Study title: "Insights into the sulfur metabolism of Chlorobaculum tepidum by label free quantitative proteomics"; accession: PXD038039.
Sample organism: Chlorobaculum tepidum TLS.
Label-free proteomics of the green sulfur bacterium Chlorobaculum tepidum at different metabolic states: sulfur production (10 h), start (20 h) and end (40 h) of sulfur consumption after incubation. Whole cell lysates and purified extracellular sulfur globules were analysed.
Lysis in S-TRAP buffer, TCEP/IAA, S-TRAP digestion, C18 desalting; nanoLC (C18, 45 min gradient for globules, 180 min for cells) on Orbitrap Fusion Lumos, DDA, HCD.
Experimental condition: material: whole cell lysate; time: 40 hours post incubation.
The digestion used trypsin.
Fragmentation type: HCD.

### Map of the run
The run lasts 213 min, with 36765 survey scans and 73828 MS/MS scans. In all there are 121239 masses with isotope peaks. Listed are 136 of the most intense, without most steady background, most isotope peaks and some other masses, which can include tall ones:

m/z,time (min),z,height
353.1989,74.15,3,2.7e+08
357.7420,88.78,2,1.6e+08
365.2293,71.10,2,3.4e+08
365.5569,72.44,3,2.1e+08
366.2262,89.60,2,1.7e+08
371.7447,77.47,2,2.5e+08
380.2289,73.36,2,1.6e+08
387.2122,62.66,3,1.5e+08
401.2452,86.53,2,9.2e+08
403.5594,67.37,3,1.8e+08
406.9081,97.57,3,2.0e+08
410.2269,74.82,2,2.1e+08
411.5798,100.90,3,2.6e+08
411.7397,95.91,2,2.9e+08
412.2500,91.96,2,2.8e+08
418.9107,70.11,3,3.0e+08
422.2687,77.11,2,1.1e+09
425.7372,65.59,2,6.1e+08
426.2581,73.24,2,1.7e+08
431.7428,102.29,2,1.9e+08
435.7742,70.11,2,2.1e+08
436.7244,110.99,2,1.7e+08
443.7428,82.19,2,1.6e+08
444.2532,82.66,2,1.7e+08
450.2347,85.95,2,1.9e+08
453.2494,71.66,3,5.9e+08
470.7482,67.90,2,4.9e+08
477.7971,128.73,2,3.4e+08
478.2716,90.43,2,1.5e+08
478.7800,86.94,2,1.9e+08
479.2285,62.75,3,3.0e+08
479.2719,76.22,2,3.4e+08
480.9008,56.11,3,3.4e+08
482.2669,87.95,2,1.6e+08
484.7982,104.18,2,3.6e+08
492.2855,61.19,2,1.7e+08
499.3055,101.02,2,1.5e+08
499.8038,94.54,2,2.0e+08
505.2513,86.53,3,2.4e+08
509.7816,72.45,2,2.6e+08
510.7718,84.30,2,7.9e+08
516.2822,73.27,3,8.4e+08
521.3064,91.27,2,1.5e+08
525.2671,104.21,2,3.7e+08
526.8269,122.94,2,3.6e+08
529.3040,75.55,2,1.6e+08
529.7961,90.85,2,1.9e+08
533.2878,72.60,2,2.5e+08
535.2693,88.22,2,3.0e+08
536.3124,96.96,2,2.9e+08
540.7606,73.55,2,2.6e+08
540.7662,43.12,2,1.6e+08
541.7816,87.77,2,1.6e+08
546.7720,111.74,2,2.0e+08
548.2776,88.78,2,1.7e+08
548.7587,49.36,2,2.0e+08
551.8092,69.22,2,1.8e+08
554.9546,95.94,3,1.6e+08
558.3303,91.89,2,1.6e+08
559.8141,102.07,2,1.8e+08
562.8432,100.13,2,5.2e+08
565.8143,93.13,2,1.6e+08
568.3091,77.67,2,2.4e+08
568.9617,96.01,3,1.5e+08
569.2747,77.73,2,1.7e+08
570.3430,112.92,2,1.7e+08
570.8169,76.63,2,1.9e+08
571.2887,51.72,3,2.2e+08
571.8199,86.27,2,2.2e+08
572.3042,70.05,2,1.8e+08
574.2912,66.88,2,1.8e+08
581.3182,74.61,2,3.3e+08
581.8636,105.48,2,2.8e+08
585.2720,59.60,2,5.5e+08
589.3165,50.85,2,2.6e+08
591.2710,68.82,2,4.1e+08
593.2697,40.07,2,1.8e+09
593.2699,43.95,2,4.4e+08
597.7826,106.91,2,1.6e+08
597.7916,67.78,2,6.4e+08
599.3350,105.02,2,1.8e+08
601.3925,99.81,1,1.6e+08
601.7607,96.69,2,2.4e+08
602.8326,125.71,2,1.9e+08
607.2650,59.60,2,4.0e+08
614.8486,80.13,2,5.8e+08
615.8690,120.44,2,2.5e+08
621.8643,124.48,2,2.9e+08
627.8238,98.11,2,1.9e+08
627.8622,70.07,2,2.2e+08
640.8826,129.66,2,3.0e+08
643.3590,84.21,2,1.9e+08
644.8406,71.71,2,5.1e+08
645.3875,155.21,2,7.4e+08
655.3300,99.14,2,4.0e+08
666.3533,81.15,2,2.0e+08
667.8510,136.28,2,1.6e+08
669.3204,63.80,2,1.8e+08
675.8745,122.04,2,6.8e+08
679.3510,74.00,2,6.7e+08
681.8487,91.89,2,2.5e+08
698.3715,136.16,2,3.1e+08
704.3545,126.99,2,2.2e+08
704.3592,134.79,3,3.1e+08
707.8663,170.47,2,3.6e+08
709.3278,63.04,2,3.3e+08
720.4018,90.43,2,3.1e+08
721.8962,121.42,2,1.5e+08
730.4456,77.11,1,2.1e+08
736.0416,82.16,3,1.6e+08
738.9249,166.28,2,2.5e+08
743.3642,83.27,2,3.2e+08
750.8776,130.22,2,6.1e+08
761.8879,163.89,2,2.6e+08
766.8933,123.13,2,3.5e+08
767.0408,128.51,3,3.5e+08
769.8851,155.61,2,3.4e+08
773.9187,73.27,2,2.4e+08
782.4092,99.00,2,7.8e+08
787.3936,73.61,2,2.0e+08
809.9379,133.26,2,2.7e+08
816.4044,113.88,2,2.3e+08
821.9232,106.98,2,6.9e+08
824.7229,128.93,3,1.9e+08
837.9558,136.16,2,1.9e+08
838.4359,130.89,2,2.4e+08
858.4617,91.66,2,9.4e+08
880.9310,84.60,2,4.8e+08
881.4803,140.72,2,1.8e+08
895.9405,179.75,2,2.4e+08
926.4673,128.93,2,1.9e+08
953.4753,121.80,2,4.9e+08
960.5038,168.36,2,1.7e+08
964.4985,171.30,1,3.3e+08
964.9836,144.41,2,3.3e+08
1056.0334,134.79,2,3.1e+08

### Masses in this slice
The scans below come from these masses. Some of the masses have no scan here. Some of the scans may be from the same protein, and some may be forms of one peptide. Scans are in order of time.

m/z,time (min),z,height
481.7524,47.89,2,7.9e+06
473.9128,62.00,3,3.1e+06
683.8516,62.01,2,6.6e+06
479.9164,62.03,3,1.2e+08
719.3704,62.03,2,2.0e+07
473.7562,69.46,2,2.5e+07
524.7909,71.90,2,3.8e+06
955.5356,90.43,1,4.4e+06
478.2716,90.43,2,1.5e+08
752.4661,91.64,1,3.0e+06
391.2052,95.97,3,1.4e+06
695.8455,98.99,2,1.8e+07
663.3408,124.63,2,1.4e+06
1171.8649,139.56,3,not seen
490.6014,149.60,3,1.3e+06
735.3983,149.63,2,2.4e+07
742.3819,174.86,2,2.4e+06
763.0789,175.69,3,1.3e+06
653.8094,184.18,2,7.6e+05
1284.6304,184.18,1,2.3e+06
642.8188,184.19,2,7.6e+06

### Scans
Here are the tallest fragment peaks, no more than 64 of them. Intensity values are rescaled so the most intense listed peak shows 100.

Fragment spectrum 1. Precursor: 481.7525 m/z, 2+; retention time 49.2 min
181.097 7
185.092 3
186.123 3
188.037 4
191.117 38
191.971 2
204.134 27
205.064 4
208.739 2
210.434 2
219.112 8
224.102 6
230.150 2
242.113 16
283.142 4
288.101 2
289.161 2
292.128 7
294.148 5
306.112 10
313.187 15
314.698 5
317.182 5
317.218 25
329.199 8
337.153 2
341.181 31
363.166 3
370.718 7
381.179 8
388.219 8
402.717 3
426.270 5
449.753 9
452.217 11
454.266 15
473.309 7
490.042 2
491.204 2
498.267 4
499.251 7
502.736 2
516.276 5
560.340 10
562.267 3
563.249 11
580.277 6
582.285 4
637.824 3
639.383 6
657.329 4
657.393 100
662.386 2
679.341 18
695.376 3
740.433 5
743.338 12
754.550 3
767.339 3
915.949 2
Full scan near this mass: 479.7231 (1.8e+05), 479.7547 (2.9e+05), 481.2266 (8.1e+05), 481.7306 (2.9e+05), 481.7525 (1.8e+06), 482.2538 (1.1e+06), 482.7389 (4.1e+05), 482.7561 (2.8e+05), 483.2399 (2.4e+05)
Explained peaks: 204.134 = y2 +GK, 317.218 = y3 +I, 473.309 = y5 +GV, 560.340 = y6 +S, 657.393 = y7 +P, 329.199 = y7++, 402.717 = y8++ +M[Oxidation], 306.112 = b3 +TGM[Oxidation], 186.123 = y2-H2O, 639.383 = y7-H2O, 740.433 = y8-CH4SO, 370.718 = y8-CH4SO++, 242.113 = b3-CH4SO, 288.101 = b3-H2O, 582.285 = b7-CH4SO, 695.376 = b8-CH4SO, 449.753 = parent-CH4SO++, 341.181 = int(PSGV), 454.266 = int(PSGVI)
Potential peptides:
#1 TGM[Oxidation]PSGVIGK (99%)
Probably co-isolated: AFYQASM[Oxidation]K (2+, m/z 481.23): 219.112 = b2, 294.148 = y2, 381.179 = y3, 452.217 = y4, 580.277 = y5, 743.338 = y6

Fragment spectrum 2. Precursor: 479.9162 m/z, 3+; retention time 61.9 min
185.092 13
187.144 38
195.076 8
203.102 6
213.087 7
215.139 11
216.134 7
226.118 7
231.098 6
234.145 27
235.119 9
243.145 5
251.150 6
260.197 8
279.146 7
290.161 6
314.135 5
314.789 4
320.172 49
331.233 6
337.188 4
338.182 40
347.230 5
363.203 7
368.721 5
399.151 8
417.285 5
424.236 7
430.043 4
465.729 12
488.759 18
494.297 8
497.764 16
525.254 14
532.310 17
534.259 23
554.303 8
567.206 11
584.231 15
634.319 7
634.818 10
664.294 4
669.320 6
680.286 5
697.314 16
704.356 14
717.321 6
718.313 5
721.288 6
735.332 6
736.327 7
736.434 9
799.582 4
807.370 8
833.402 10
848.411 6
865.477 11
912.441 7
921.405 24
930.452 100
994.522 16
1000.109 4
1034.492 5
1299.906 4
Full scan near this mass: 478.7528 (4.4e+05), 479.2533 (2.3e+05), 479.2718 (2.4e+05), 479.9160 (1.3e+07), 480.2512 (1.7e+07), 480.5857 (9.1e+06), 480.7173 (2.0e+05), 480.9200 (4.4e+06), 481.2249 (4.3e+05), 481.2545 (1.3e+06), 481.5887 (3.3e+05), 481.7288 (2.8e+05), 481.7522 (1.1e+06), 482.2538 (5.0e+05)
Explained peaks: 234.145 = y2 +SK, 347.230 = y3 +I, 532.310 = y5 +AN, 704.356 = y7 +GD, 833.402 = y8 +E, 930.452 = y9 +P, 465.729 = y9++, 534.259 = y10++ +H, 634.319 = y12++ +SI, 216.134 = y2-H2O, 912.441 = y9-H2O, 525.254 = y10-H2O++, 320.172 = int(SIH-H2O), 338.182 = int(SIH), 399.151 = int(PEGD), 584.231 = int(PEGDAN), 634.818 = y12++ iso1
Potential peptides:
#1 AVSIHPEGDANISK (99%)
Probably co-isolated: ETTIEENKYAIK (3+, m/z 480.25): 231.098 = b2, 260.197 = y2, 331.233 = y3, 494.297 = y4, 736.434 = y6, 865.477 = y7, 994.522 = y8

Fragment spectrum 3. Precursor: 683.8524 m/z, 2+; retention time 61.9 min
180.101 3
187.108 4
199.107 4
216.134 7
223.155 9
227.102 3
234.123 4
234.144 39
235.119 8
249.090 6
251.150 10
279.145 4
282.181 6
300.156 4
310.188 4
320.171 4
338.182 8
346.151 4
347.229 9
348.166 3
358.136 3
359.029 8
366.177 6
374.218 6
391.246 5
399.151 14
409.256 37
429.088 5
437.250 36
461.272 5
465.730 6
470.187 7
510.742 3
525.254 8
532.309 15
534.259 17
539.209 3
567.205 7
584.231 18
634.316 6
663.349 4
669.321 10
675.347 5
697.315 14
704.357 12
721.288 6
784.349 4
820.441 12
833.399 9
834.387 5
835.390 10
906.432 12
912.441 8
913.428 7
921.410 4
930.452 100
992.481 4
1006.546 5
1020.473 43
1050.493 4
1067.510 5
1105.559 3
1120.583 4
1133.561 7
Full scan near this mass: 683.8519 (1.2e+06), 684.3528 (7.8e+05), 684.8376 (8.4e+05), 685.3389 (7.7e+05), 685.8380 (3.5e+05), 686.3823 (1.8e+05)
Relative to scan 2, the neutral mass is about 71.04 Da lighter. The two peak together, so the shorter may have broken off the longer in the ion source. Recurring here: scan 2's y3, y5, y7, y8, y9, y9++, y10++ and y12++.
Explained peaks: 234.144 = y2 +SK, 347.229 = y3 +I, 461.272 = y4 +N, 532.309 = y5 +A, 704.357 = y7 +GD, 833.399 = y8 +E, 930.452 = y9 +P, 465.730 = y9++, 1067.510 = y10 +H, 534.259 = y10++, 634.316 = y12++ +SI, 187.108 = b2 +VS, 437.250 = b4 +IH, 663.349 = b6 +PE, 835.390 = b8 +GD, 906.432 = b9 +A, 1020.473 = b10 +N, 510.742 = b10++, 1133.561 = b11 +I, 216.134 = y2-H2O, 912.441 = y9-H2O, 913.428 = y9-NH3, 1050.493 = y10-NH3, 525.254 = y10-H2O++, 282.181 = b3-H2O, 409.256 = a4, 992.481 = a10, 1105.559 = a11, 199.107 = int(PE-CO), 223.155 = int(IH-CO), 227.102 = int(PE), 235.119 = int(HP), 251.150 = int(IH), 320.171 = int(SIH-H2O), 338.182 = int(SIH), 358.136 = int(GDAN), 399.151 = int(PEGD), 470.187 = int(PEGDA), 584.231 = int(PEGDAN)
Potential peptides:
#1 VSIHPEGDANISK (99%)

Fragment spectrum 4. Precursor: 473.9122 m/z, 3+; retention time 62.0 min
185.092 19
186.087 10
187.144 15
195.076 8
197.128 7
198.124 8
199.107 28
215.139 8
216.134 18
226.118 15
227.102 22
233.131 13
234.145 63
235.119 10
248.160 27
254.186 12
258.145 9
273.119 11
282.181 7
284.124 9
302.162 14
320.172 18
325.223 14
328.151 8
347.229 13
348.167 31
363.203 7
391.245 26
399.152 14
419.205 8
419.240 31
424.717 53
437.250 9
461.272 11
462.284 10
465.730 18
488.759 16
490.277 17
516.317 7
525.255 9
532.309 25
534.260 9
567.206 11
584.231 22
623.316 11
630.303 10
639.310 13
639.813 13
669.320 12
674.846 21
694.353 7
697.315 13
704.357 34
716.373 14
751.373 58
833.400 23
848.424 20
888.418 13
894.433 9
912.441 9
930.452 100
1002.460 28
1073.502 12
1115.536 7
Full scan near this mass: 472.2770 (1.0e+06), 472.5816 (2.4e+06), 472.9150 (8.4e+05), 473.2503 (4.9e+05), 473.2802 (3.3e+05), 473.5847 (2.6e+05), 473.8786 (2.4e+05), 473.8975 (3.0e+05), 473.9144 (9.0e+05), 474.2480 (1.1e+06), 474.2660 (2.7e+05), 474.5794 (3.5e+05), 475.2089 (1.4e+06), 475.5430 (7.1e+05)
Relative to scan 2, this peptide measures about 18.01 Da lighter. Shared peaks include that scan's y2, y3, y5, y7, y8, y9, y9++ and y10++.
Explained peaks: 234.145 = y2 +SK, 347.229 = y3 +I, 461.272 = y4 +N, 532.309 = y5 +A, 704.357 = y7 +GD, 833.400 = y8 +E, 930.452 = y9 +P, 465.730 = y9++, 534.260 = y10++ +H, 674.846 = y13++ +VS[Dehydrated]I, 490.277 = b5, 716.373 = b7 +PE, 888.418 = b9 +GD, 1073.502 = b11 +AN, 216.134 = y2-H2O, 258.145 = y5-NH3++, 630.303 = y6-NH3, 912.441 = y9-H2O, 525.255 = y10-H2O++, 462.284 = a5, 282.181 = int(VS[Dehydrated]I), 284.124 = int(PEG), 302.162 = int(S[Dehydrated]IH-H2O), 320.172 = int(S[Dehydrated]IH), 399.152 = int(PEGD), 419.240 = int(VS[Dehydrated]IH), 584.231 = int(PEGDAN)
Potential peptides:
#1 AVS[Dehydrated]IHPEGDANISK (75%)

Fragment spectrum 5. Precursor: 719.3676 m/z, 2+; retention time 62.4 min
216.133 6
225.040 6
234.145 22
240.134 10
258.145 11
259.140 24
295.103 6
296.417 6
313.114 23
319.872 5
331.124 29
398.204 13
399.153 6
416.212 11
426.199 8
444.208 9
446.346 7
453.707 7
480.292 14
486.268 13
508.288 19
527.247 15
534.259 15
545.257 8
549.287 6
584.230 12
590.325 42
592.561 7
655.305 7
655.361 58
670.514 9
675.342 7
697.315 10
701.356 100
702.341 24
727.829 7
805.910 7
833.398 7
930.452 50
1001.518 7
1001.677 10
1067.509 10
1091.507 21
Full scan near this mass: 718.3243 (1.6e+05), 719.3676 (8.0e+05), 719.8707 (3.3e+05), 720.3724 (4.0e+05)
The same neutral mass as scan 2, at another charge. The peaks in common include that scan's y2, y8, y9 and y10++.
Explained peaks: 234.145 = y2 +SK, 833.398 = y8, 930.452 = y9 +P, 1067.509 = y10 +H, 534.259 = y10++, 258.145 = b3 +AVS, 508.288 = b5 +IH, 1091.507 = b11, 216.133 = y2-H2O, 675.342 = y13-NH3++, 240.134 = b3-H2O, 480.292 = a5, 399.153 = int(PEGD), 584.230 = int(PEGDAN)
Potential peptides:
#1 AVSIHPEGDANISK (90%)

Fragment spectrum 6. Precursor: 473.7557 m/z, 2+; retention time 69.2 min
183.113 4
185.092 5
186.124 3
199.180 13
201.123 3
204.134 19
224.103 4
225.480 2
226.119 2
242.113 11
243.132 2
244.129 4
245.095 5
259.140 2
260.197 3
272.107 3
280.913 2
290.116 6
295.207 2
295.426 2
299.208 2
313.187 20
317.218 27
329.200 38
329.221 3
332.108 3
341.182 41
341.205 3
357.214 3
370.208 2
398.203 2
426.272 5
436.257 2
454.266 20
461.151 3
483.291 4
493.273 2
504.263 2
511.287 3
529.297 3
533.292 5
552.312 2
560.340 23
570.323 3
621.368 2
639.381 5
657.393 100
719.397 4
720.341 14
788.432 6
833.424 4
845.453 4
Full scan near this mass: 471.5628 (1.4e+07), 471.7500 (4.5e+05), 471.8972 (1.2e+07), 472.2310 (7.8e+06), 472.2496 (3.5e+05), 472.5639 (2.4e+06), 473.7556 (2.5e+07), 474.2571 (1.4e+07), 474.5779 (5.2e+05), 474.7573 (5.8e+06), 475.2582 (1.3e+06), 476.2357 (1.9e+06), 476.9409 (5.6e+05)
Relative to scan 1, the neutral mass is about 15.99 Da lighter. The peaks in common include that scan's y2, y3, y6, y7 and y7++. Moved by the same mass: scan 1's b3 to 290.116.
Explained peaks: 204.134 = y2 +GK, 317.218 = y3 +I, 560.340 = y6 +SGV, 657.393 = y7 +P, 329.200 = y7++, 788.432 = y8 +M, 845.453 = y9 +G, 290.116 = b3 +TGM, 186.124 = y2-H2O, 299.208 = y3-H2O, 639.381 = y7-H2O, 272.107 = b3-H2O, 185.092 = int(PS), 224.103 = int(PSG-H2O), 226.119 = int(SGV-H2O), 242.113 = int(PSG), 244.129 = int(SGV), 341.182 = int(PSGV), 357.214 = int(SGVI), 454.266 = int(PSGVI), 511.287 = int(PSGVIG)
Potential peptides:
#1 TGMPSGVIGK (99%)

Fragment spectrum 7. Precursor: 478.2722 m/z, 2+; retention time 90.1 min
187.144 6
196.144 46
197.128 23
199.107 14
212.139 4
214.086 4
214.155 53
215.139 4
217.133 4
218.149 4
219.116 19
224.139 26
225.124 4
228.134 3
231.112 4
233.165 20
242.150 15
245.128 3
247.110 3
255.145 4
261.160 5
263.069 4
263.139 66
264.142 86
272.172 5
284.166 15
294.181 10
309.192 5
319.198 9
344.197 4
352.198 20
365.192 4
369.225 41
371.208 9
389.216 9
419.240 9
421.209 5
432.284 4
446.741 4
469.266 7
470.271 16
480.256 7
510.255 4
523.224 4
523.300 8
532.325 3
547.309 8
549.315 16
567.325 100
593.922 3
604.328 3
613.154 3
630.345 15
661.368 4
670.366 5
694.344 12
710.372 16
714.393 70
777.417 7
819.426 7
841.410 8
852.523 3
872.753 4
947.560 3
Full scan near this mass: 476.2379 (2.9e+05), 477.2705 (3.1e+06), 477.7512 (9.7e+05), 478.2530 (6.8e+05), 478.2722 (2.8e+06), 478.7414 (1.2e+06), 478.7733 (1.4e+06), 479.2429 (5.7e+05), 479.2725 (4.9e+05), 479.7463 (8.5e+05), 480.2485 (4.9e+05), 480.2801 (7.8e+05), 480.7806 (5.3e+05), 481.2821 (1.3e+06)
Explained peaks: 272.172 = y2 +PR, 369.225 = y3 +P, 470.271 = y4 +T, 567.325 = y5 +P, 284.166 = y5++, 714.393 = y6 +F, 242.150 = b2 +QI, 389.216 = b3 +F, 255.145 = y2-NH3, 352.198 = y3-NH3, 549.315 = y5-H2O, 224.139 = b2-H2O, 225.124 = b2-NH3, 371.208 = b3-H2O, 214.155 = a2, 469.266 = parent-H2O++, 199.107 = int(PT), 217.133 = int(FP-CO), 233.165 = int(IF-CO), 245.128 = int(FP), 261.160 = int(IF)
Potential peptides:
#1 QIFPTPPR (99%)

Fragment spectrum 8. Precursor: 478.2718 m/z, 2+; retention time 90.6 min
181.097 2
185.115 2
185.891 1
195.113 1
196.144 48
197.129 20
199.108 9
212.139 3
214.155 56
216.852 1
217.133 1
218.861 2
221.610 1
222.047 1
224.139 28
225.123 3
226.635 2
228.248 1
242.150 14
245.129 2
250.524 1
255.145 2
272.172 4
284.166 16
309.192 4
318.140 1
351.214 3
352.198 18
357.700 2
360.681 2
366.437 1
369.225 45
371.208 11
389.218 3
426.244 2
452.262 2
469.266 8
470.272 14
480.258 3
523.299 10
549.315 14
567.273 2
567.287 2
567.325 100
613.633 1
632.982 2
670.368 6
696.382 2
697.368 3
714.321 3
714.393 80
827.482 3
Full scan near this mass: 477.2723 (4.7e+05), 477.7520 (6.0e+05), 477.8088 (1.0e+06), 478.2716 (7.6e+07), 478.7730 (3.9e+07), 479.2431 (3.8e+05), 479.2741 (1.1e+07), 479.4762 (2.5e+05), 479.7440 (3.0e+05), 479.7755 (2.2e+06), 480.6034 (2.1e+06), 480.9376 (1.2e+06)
The same precursor as scan 7. Recurring here: scan 7's b2, b3, y2, y3, y4, y5, y5++ and y6.
Explained peaks: 272.172 = y2 +PR, 369.225 = y3 +P, 470.272 = y4 +T, 567.325 = y5 +P, 284.166 = y5++, 714.393 = y6 +F, 357.700 = y6++, 827.482 = y7 +I, 242.150 = b2 +QI, 389.218 = b3 +F, 255.145 = y2-NH3, 351.214 = y3-H2O, 352.198 = y3-NH3, 452.262 = y4-H2O, 226.635 = y4-H2O++, 549.315 = y5-H2O, 696.382 = y6-H2O, 697.368 = y6-NH3, 224.139 = b2-H2O, 225.123 = b2-NH3, 371.208 = b3-H2O, 214.155 = a2, 469.266 = parent-H2O++, 181.097 = int(PT-H2O), 195.113 = int(PP), 199.108 = int(PT), 217.133 = int(FP-CO), 245.129 = int(FP)
Potential peptides:
#1 QIFPTPPR (99%)

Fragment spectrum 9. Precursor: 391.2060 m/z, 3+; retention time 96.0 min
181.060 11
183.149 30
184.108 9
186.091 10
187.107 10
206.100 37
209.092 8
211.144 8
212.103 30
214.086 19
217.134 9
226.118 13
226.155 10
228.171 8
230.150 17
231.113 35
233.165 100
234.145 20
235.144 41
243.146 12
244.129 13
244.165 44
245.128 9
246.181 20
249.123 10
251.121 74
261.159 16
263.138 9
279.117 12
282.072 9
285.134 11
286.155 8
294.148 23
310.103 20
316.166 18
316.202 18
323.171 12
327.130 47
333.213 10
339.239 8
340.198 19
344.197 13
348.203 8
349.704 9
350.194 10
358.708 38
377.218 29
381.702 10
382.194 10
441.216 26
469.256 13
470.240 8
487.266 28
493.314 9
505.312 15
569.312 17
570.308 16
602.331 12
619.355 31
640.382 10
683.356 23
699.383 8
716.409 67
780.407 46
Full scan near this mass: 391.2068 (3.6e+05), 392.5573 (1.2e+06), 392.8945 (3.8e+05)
Explained peaks: 294.148 = y2 +M[Oxidation]K, 441.216 = y3 +F, 569.312 = y4 +K, 683.356 = y5 +N, 780.407 = y6 +P, 279.117 = b2 +MF, 230.150 = y2-CH4SO, 377.218 = y3-CH4SO, 505.312 = y4-CH4SO, 619.355 = y5-CH4SO, 716.409 = y6-CH4SO, 382.194 = y6-NH3++, 251.121 = a2
Potential peptides:
#1 MFLPNKFM[Oxidation]K (99%)
Probably co-isolated: KPLPGFTVVSK (3+, m/z 391.57): 226.155 = b2, 234.145 = y2, 333.213 = y3, 339.239 = b3, 493.314 = b5, 640.382 = b6

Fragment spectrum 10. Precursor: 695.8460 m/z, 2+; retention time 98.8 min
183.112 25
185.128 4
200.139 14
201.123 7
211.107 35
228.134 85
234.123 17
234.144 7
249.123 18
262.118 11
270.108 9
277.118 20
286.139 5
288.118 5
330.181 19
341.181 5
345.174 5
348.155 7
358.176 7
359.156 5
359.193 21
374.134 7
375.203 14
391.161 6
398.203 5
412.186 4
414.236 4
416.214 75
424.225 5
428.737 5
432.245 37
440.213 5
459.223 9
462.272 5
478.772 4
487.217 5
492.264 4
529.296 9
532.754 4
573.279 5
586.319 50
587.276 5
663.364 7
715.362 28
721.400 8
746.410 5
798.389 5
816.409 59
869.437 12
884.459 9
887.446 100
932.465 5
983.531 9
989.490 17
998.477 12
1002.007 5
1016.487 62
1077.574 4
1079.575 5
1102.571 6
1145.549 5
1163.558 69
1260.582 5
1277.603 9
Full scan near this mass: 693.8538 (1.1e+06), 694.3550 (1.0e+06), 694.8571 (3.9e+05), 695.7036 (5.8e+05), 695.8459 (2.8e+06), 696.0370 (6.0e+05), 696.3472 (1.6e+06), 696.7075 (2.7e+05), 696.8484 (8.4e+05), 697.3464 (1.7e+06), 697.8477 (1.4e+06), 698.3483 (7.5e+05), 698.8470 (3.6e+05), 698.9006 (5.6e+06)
Explained peaks: 359.193 = y3 +PDK, 416.214 = y4 +G, 529.296 = y5 +L, 586.319 = y6 +G, 715.362 = y7 +E, 816.409 = y8 +T, 887.446 = y9 +A, 1016.487 = y10 +E, 1163.558 = y11 +F, 1277.603 = y12 +N, 228.134 = b2 +LN, 375.203 = b3 +F, 341.181 = y3-H2O, 398.203 = y4-H2O, 869.437 = y9-H2O, 998.477 = y10-H2O, 1145.549 = y11-H2O, 573.279 = y11-H2O++, 1260.582 = y12-NH3, 211.107 = b2-NH3, 358.176 = b3-NH3, 487.217 = b4-NH3, 200.139 = a2, 234.123 = int(NF-CO), 249.123 = int(FE-CO), 262.118 = int(NF), 270.108 = int(GPD), 277.118 = int(FE), 288.118 = int(TEG), 348.155 = int(FEA), 359.156 = int(ATEG), 391.161 = int(NFE)
Potential peptides:
#1 LNFEATEGLGPDK (99%)
Probably co-isolated: ALKHDGVYVIGDATNVPTSK (3+, m/z 695.70): 185.128 = b2, 234.144 = y2, 432.245 = y4, 721.400 = b7, 884.459 = b8, 932.465 = y9, 983.531 = b9, 989.490 = y10, 1102.571 = y11

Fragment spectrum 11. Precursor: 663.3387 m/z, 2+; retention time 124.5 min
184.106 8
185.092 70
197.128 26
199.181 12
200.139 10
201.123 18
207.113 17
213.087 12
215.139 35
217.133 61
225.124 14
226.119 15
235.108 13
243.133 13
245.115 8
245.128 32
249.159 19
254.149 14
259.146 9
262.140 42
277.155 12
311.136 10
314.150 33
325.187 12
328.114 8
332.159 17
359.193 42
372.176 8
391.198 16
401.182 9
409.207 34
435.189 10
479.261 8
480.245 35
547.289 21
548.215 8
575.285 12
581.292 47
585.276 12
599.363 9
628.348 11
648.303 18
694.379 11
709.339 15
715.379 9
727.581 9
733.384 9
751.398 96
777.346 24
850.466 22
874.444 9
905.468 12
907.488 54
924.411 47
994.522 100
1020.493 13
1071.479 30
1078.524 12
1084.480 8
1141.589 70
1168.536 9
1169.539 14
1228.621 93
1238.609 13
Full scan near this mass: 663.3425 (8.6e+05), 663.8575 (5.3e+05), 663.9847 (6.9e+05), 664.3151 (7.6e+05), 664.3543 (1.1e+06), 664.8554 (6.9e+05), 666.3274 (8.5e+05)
Explained peaks: 262.140 = y2 +DK, 409.207 = y3 +F, 480.245 = y4 +A, 581.292 = y5 +T, 694.379 = y6 +L, 751.398 = y7 +G, 850.466 = y8 +V, 907.488 = y9 +G, 994.522 = y10 +S, 1141.589 = y11 +F, 1228.621 = y12 +S, 185.092 = b2 +PS, 332.159 = b3 +F, 575.285 = b6 +SGV, 245.115 = y2-NH3, 391.198 = y3-H2O, 733.384 = y7-H2O, 314.150 = b3-H2O, 401.182 = b4-H2O, 547.289 = a6, 197.128 = int(LT-H2O), 207.113 = int(SF-CO), 215.139 = int(LT), 235.108 = int(SF), 435.189 = int(TAFD)
Potential peptides:
#1 PSFSGVGLTAFDK (99%)

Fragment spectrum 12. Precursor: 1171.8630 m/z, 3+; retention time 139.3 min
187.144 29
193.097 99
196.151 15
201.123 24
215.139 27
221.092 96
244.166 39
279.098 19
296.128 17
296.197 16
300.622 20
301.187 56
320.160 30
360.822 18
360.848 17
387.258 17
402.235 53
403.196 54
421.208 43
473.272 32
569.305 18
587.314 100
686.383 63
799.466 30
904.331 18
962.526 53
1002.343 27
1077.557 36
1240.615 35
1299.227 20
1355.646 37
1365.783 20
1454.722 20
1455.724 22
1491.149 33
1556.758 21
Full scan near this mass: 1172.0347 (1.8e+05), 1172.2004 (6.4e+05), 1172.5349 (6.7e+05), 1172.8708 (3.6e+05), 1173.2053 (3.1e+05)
Explained peaks: 244.166 = y2 +PK, 301.187 = y3 +G, 402.235 = y4 +T, 473.272 = y5 +A, 587.314 = y6 +N, 686.383 = y7 +V, 799.466 = y8 +L, 962.526 = y9 +Y, 1077.557 = y10 +D, 1240.615 = y11 +Y, 1355.646 = y12 +D, 1454.722 = y13 +V, 221.092 = b2 +GY, 320.160 = b3 +V, 421.208 = b4 +T, 569.305 = y6-H2O, 403.196 = b4-H2O, 193.097 = a2, 187.144 = int(TI-CO), 201.123 = int(VT), 215.139 = int(TI), 279.098 = int(DY), 1455.724 = y13 iso1
Potential peptides:
#1 GYVTIEYTDEEHAGYTETVDYDYLVNATGPK (99%)

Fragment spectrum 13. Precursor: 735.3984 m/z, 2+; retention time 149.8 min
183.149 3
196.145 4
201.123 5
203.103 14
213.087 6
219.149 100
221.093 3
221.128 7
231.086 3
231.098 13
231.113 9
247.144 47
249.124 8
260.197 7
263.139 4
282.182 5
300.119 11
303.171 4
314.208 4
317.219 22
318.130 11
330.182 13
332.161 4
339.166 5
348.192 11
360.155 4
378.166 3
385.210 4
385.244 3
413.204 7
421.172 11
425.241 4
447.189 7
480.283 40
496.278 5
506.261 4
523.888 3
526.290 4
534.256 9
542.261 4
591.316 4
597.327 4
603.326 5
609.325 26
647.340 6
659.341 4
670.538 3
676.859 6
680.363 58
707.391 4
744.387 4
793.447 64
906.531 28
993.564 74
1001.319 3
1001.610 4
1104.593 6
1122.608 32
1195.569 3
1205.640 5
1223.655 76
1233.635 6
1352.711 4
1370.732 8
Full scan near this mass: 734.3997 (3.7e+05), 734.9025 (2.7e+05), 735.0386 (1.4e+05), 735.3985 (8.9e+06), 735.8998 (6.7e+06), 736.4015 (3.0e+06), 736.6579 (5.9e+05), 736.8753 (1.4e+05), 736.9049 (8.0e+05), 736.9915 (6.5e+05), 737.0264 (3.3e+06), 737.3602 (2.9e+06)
Explained peaks: 260.197 = y2 +IK, 317.219 = y3 +G, 480.283 = y4 +Y, 609.325 = y5 +E, 680.363 = y6 +A, 793.447 = y7 +L, 906.531 = y8 +L, 993.564 = y9 +S, 1122.608 = y10 +E, 1223.655 = y11 +T, 1370.732 = y12 +F, 247.144 = b2 +VF, 348.192 = b3 +T, 591.316 = y5-H2O, 1104.593 = y10-H2O, 1205.640 = y11-H2O, 603.326 = y11-H2O++, 1352.711 = y12-H2O, 676.859 = y12-H2O++, 330.182 = b3-H2O, 659.341 = b6-H2O, 219.149 = a2, 201.123 = int(SL), 203.103 = int(TE-CO), 213.087 = int(TE-H2O), 221.093 = int(YG), 221.128 = int(FT-CO), 231.098 = int(TE), 231.113 = int(FT-H2O), 249.124 = int(FT), 300.119 = int(TES-H2O), 314.208 = int(SLL), 318.130 = int(TES), 360.155 = int(FTE-H2O), 378.166 = int(FTE), 385.244 = int(SLLA), 421.172 = int(AEYG)
Potential peptides:
#1 VFTESLLAEYGIK (99%)

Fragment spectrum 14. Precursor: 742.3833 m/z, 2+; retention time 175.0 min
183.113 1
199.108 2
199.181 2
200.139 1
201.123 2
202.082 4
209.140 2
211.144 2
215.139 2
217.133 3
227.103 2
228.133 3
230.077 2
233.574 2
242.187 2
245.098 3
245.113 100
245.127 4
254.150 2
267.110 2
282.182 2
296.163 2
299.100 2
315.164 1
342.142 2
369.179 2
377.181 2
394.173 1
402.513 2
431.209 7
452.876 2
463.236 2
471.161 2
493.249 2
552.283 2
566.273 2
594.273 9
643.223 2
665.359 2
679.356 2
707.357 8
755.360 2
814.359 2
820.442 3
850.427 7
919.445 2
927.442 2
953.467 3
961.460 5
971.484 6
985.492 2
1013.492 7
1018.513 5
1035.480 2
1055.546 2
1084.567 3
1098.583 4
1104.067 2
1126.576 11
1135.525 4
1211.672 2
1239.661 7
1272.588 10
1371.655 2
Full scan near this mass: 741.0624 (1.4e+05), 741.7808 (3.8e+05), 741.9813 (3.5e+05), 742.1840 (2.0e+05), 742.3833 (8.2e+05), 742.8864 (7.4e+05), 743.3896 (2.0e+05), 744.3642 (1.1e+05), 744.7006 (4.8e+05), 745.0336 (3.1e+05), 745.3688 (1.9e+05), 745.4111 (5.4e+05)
Explained peaks: 245.113 = y2 +PE, 200.139 = b2 +AK, 850.427 = b7, 1013.492 = b8 +Y, 1126.576 = b9 +L, 1239.661 = b10 +I, 227.103 = y2-H2O, 183.113 = b2-NH3, 985.492 = a8, 1098.583 = a9, 1211.672 = a10, 211.144 = int(IP), 217.133 = int(PF-CO), 245.127 = int(PF), 431.209 = int(PFW), 463.236 = int(WYL), 594.273 = int(YPFW), 707.357 = int(PFWYL), 820.442 = int(PFWYLI)
Potential peptides:
#1 AKGYPFWYLIPE (90%)

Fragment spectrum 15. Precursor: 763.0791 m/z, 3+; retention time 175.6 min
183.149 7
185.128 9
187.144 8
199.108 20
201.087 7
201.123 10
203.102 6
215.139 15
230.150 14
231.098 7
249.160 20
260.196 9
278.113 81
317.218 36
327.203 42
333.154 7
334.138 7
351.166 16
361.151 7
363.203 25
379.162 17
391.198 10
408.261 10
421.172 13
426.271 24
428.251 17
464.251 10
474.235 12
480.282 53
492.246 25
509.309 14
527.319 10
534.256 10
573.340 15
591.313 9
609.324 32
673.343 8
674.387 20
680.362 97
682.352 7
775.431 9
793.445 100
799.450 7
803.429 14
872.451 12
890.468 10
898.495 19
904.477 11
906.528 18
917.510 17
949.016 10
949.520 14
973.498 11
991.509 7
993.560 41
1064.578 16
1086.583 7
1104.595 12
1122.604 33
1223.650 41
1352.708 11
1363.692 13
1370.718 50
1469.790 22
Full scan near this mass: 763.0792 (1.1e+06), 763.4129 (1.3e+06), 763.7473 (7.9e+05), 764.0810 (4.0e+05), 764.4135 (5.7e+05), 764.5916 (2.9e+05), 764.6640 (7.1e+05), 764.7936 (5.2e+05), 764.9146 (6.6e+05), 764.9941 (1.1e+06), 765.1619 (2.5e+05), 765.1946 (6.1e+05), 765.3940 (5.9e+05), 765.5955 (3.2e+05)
Compared with scan 13, this peptide measures about 817.43 Da heavier. The peaks in common include scan 13's y5, y6, y7, y8, y9, y10, y11 and y12. Moved by the same mass: scan 13's b2 to 1064.578 (b10 here).
Explained peaks: 260.196 = y2 +IK, 317.218 = y3 +G, 480.282 = y4 +Y, 609.324 = y5 +E, 680.362 = y6 +A, 793.445 = y7 +L, 906.528 = y8 +L, 993.560 = y9 +S, 1122.604 = y10 +E, 1223.650 = y11 +T, 1370.718 = y12 +F, 1469.790 = y13 +V, 799.450 = y14++ +K, 898.495 = y16++ +PT, 949.016 = y17++ +T, 278.113 = b3 +GGY, 391.198 = b4 +I, 492.246 = b5 +T, 917.510 = b9, 1064.578 = b10 +F, 904.477 = b17++, 591.313 = y5-H2O, 775.431 = y7-H2O, 1104.595 = y10-H2O, 1352.708 = y12-H2O, 474.235 = b5-H2O, 1363.692 = b13-H2O, 682.352 = b13-H2O++, 363.203 = a4, 464.251 = a5, 185.128 = int(LA), 187.144 = int(IT-CO), 199.108 = int(TP), 201.087 = int(AE), 201.123 = int(SL), 203.102 = int(TE-CO), 215.139 = int(IT), 230.150 = int(TK), 231.098 = int(TE), 327.203 = int(PTK), 421.172 = int(AEYG), 426.271 = int(PTKV), 428.251 = int(TPTK), 573.340 = int(PTKVF), 674.387 = int(PTKVFT), 949.520 = y17++ iso1
Potential peptides:
#1 GGYITPTKVFTESLLAEYGIK (99%)

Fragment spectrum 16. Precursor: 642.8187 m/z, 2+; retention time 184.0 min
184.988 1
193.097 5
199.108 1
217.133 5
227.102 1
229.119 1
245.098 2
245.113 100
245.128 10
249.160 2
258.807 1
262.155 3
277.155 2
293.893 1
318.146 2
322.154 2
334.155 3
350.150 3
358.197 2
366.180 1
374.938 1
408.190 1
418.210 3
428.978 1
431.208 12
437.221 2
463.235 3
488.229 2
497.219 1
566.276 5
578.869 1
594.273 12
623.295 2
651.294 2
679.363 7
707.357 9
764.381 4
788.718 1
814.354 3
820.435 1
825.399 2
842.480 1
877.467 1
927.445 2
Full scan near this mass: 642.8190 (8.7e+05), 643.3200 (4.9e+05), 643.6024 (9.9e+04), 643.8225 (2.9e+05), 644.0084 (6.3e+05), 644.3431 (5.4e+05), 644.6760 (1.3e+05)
Compared with scan 14, the neutral mass is about 199.13 Da lighter. The peaks in common include scan 14's y2. Shifted by that mass: scan 14's b7 to 651.294 (b5 here), b8 to 814.354 (b6 here), b9 to 927.445 (b7 here).
Explained peaks: 245.113 = y2 +PE, 358.197 = y3 +I, 820.435 = y6 +WYL, 318.146 = b3 +GYP, 651.294 = b5 +FW, 814.354 = b6 +Y, 927.445 = b7 +L, 227.102 = y2-H2O, 193.097 = a2, 623.295 = a5, 217.133 = int(PF-CO), 245.128 = int(PF), 249.160 = int(YL-CO), 277.155 = int(YL), 322.154 = int(WY-CO), 334.155 = int(FW), 350.150 = int(WY), 408.190 = int(YPF), 431.208 = int(PFW), 463.235 = int(WYL), 497.219 = int(FWY), 594.273 = int(YPFW), 707.357 = int(PFWYL)
Potential peptides:
#1 GYPFWYLIPE (99%)

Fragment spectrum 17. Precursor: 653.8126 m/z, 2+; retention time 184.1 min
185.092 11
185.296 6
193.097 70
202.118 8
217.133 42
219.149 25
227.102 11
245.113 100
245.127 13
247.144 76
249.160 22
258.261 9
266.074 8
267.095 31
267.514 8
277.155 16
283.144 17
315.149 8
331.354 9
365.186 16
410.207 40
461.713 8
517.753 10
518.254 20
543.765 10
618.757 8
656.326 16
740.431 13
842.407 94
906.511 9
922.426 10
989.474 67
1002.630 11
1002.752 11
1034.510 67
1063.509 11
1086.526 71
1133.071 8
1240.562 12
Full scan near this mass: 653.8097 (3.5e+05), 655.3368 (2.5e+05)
Explained peaks: 267.095 = y2 +PE[Cation:Na], 656.326 = y5 +YLI, 842.407 = y6 +W, 989.474 = y7 +F, 1086.526 = y8 +P, 193.097 = a2
Potential peptides:
#1 GYPFWYLIPE + a sodium ion in place of a proton (+21.982 Da) (site open) (90%)

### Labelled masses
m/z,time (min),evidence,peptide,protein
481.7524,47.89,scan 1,TGM[Oxidation]PSGVIGK,"Sulfide-quinone reductase, putative (Q8KG51)"
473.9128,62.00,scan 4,AVS[Dehydrated]IHPEGDANISK (uncertain),"Sulfide-quinone reductase, putative (Q8KG51), if the peptide is right"
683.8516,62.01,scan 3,VSIHPEGDANISK,"Sulfide-quinone reductase, putative (Q8KG51)"
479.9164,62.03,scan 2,AVSIHPEGDANISK,"Sulfide-quinone reductase, putative (Q8KG51)"
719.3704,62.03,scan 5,AVSIHPEGDANISK,"Sulfide-quinone reductase, putative (Q8KG51)"
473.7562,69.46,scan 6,TGMPSGVIGK,"Sulfide-quinone reductase, putative (Q8KG51)"
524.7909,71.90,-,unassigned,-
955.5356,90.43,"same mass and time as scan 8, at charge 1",QIFPTPPR,"Sulfide-quinone reductase, putative (Q8KG51)"
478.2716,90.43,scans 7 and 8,QIFPTPPR,"Sulfide-quinone reductase, putative (Q8KG51)"
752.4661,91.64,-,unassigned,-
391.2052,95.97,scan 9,MFLPNKFM[Oxidation]K,"Sulfide-quinone reductase, putative (Q8KG51)"
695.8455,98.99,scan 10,LNFEATEGLGPDK,"Sulfide-quinone reductase, putative (Q8KG51)"
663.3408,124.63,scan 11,PSFSGVGLTAFDK,"Sulfide-quinone reductase, putative (Q8KG51)"
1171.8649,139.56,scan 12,GYVTIEYTDEEHAGYTETVDYDYLVNATGPK,"Sulfide-quinone reductase, putative (Q8KG51)"
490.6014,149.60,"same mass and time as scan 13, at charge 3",VFTESLLAEYGIK,"Sulfide-quinone reductase, putative (Q8KG51)"
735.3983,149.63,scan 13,VFTESLLAEYGIK,"Sulfide-quinone reductase, putative (Q8KG51)"
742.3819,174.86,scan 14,AKGYPFWYLIPE,"Sulfide-quinone reductase, putative (Q8KG51)"
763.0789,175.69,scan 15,GGYITPTKVFTESLLAEYGIK,"Sulfide-quinone reductase, putative (Q8KG51)"
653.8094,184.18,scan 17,GYPFWYLIPE + a sodium ion in place of a proton (+21.982 Da) (site open),"Sulfide-quinone reductase, putative (Q8KG51)"
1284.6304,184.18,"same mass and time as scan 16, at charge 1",GYPFWYLIPE,"Sulfide-quinone reductase, putative (Q8KG51)"
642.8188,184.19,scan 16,GYPFWYLIPE,"Sulfide-quinone reductase, putative (Q8KG51)"

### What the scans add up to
- Scans 1, 2, 3, 5, 6, 7, 8, 9, 10, 11, 12, 13, 14, 15, 16 and 17: 12 peptides of Sulfide-quinone reductase, putative (CT0117, Q8KG51). These scans cover residues 78-135, 227-247, 283-295, 304-312, 366-383 and 474-485 of its 485 residues. Scan 4 may belong here too.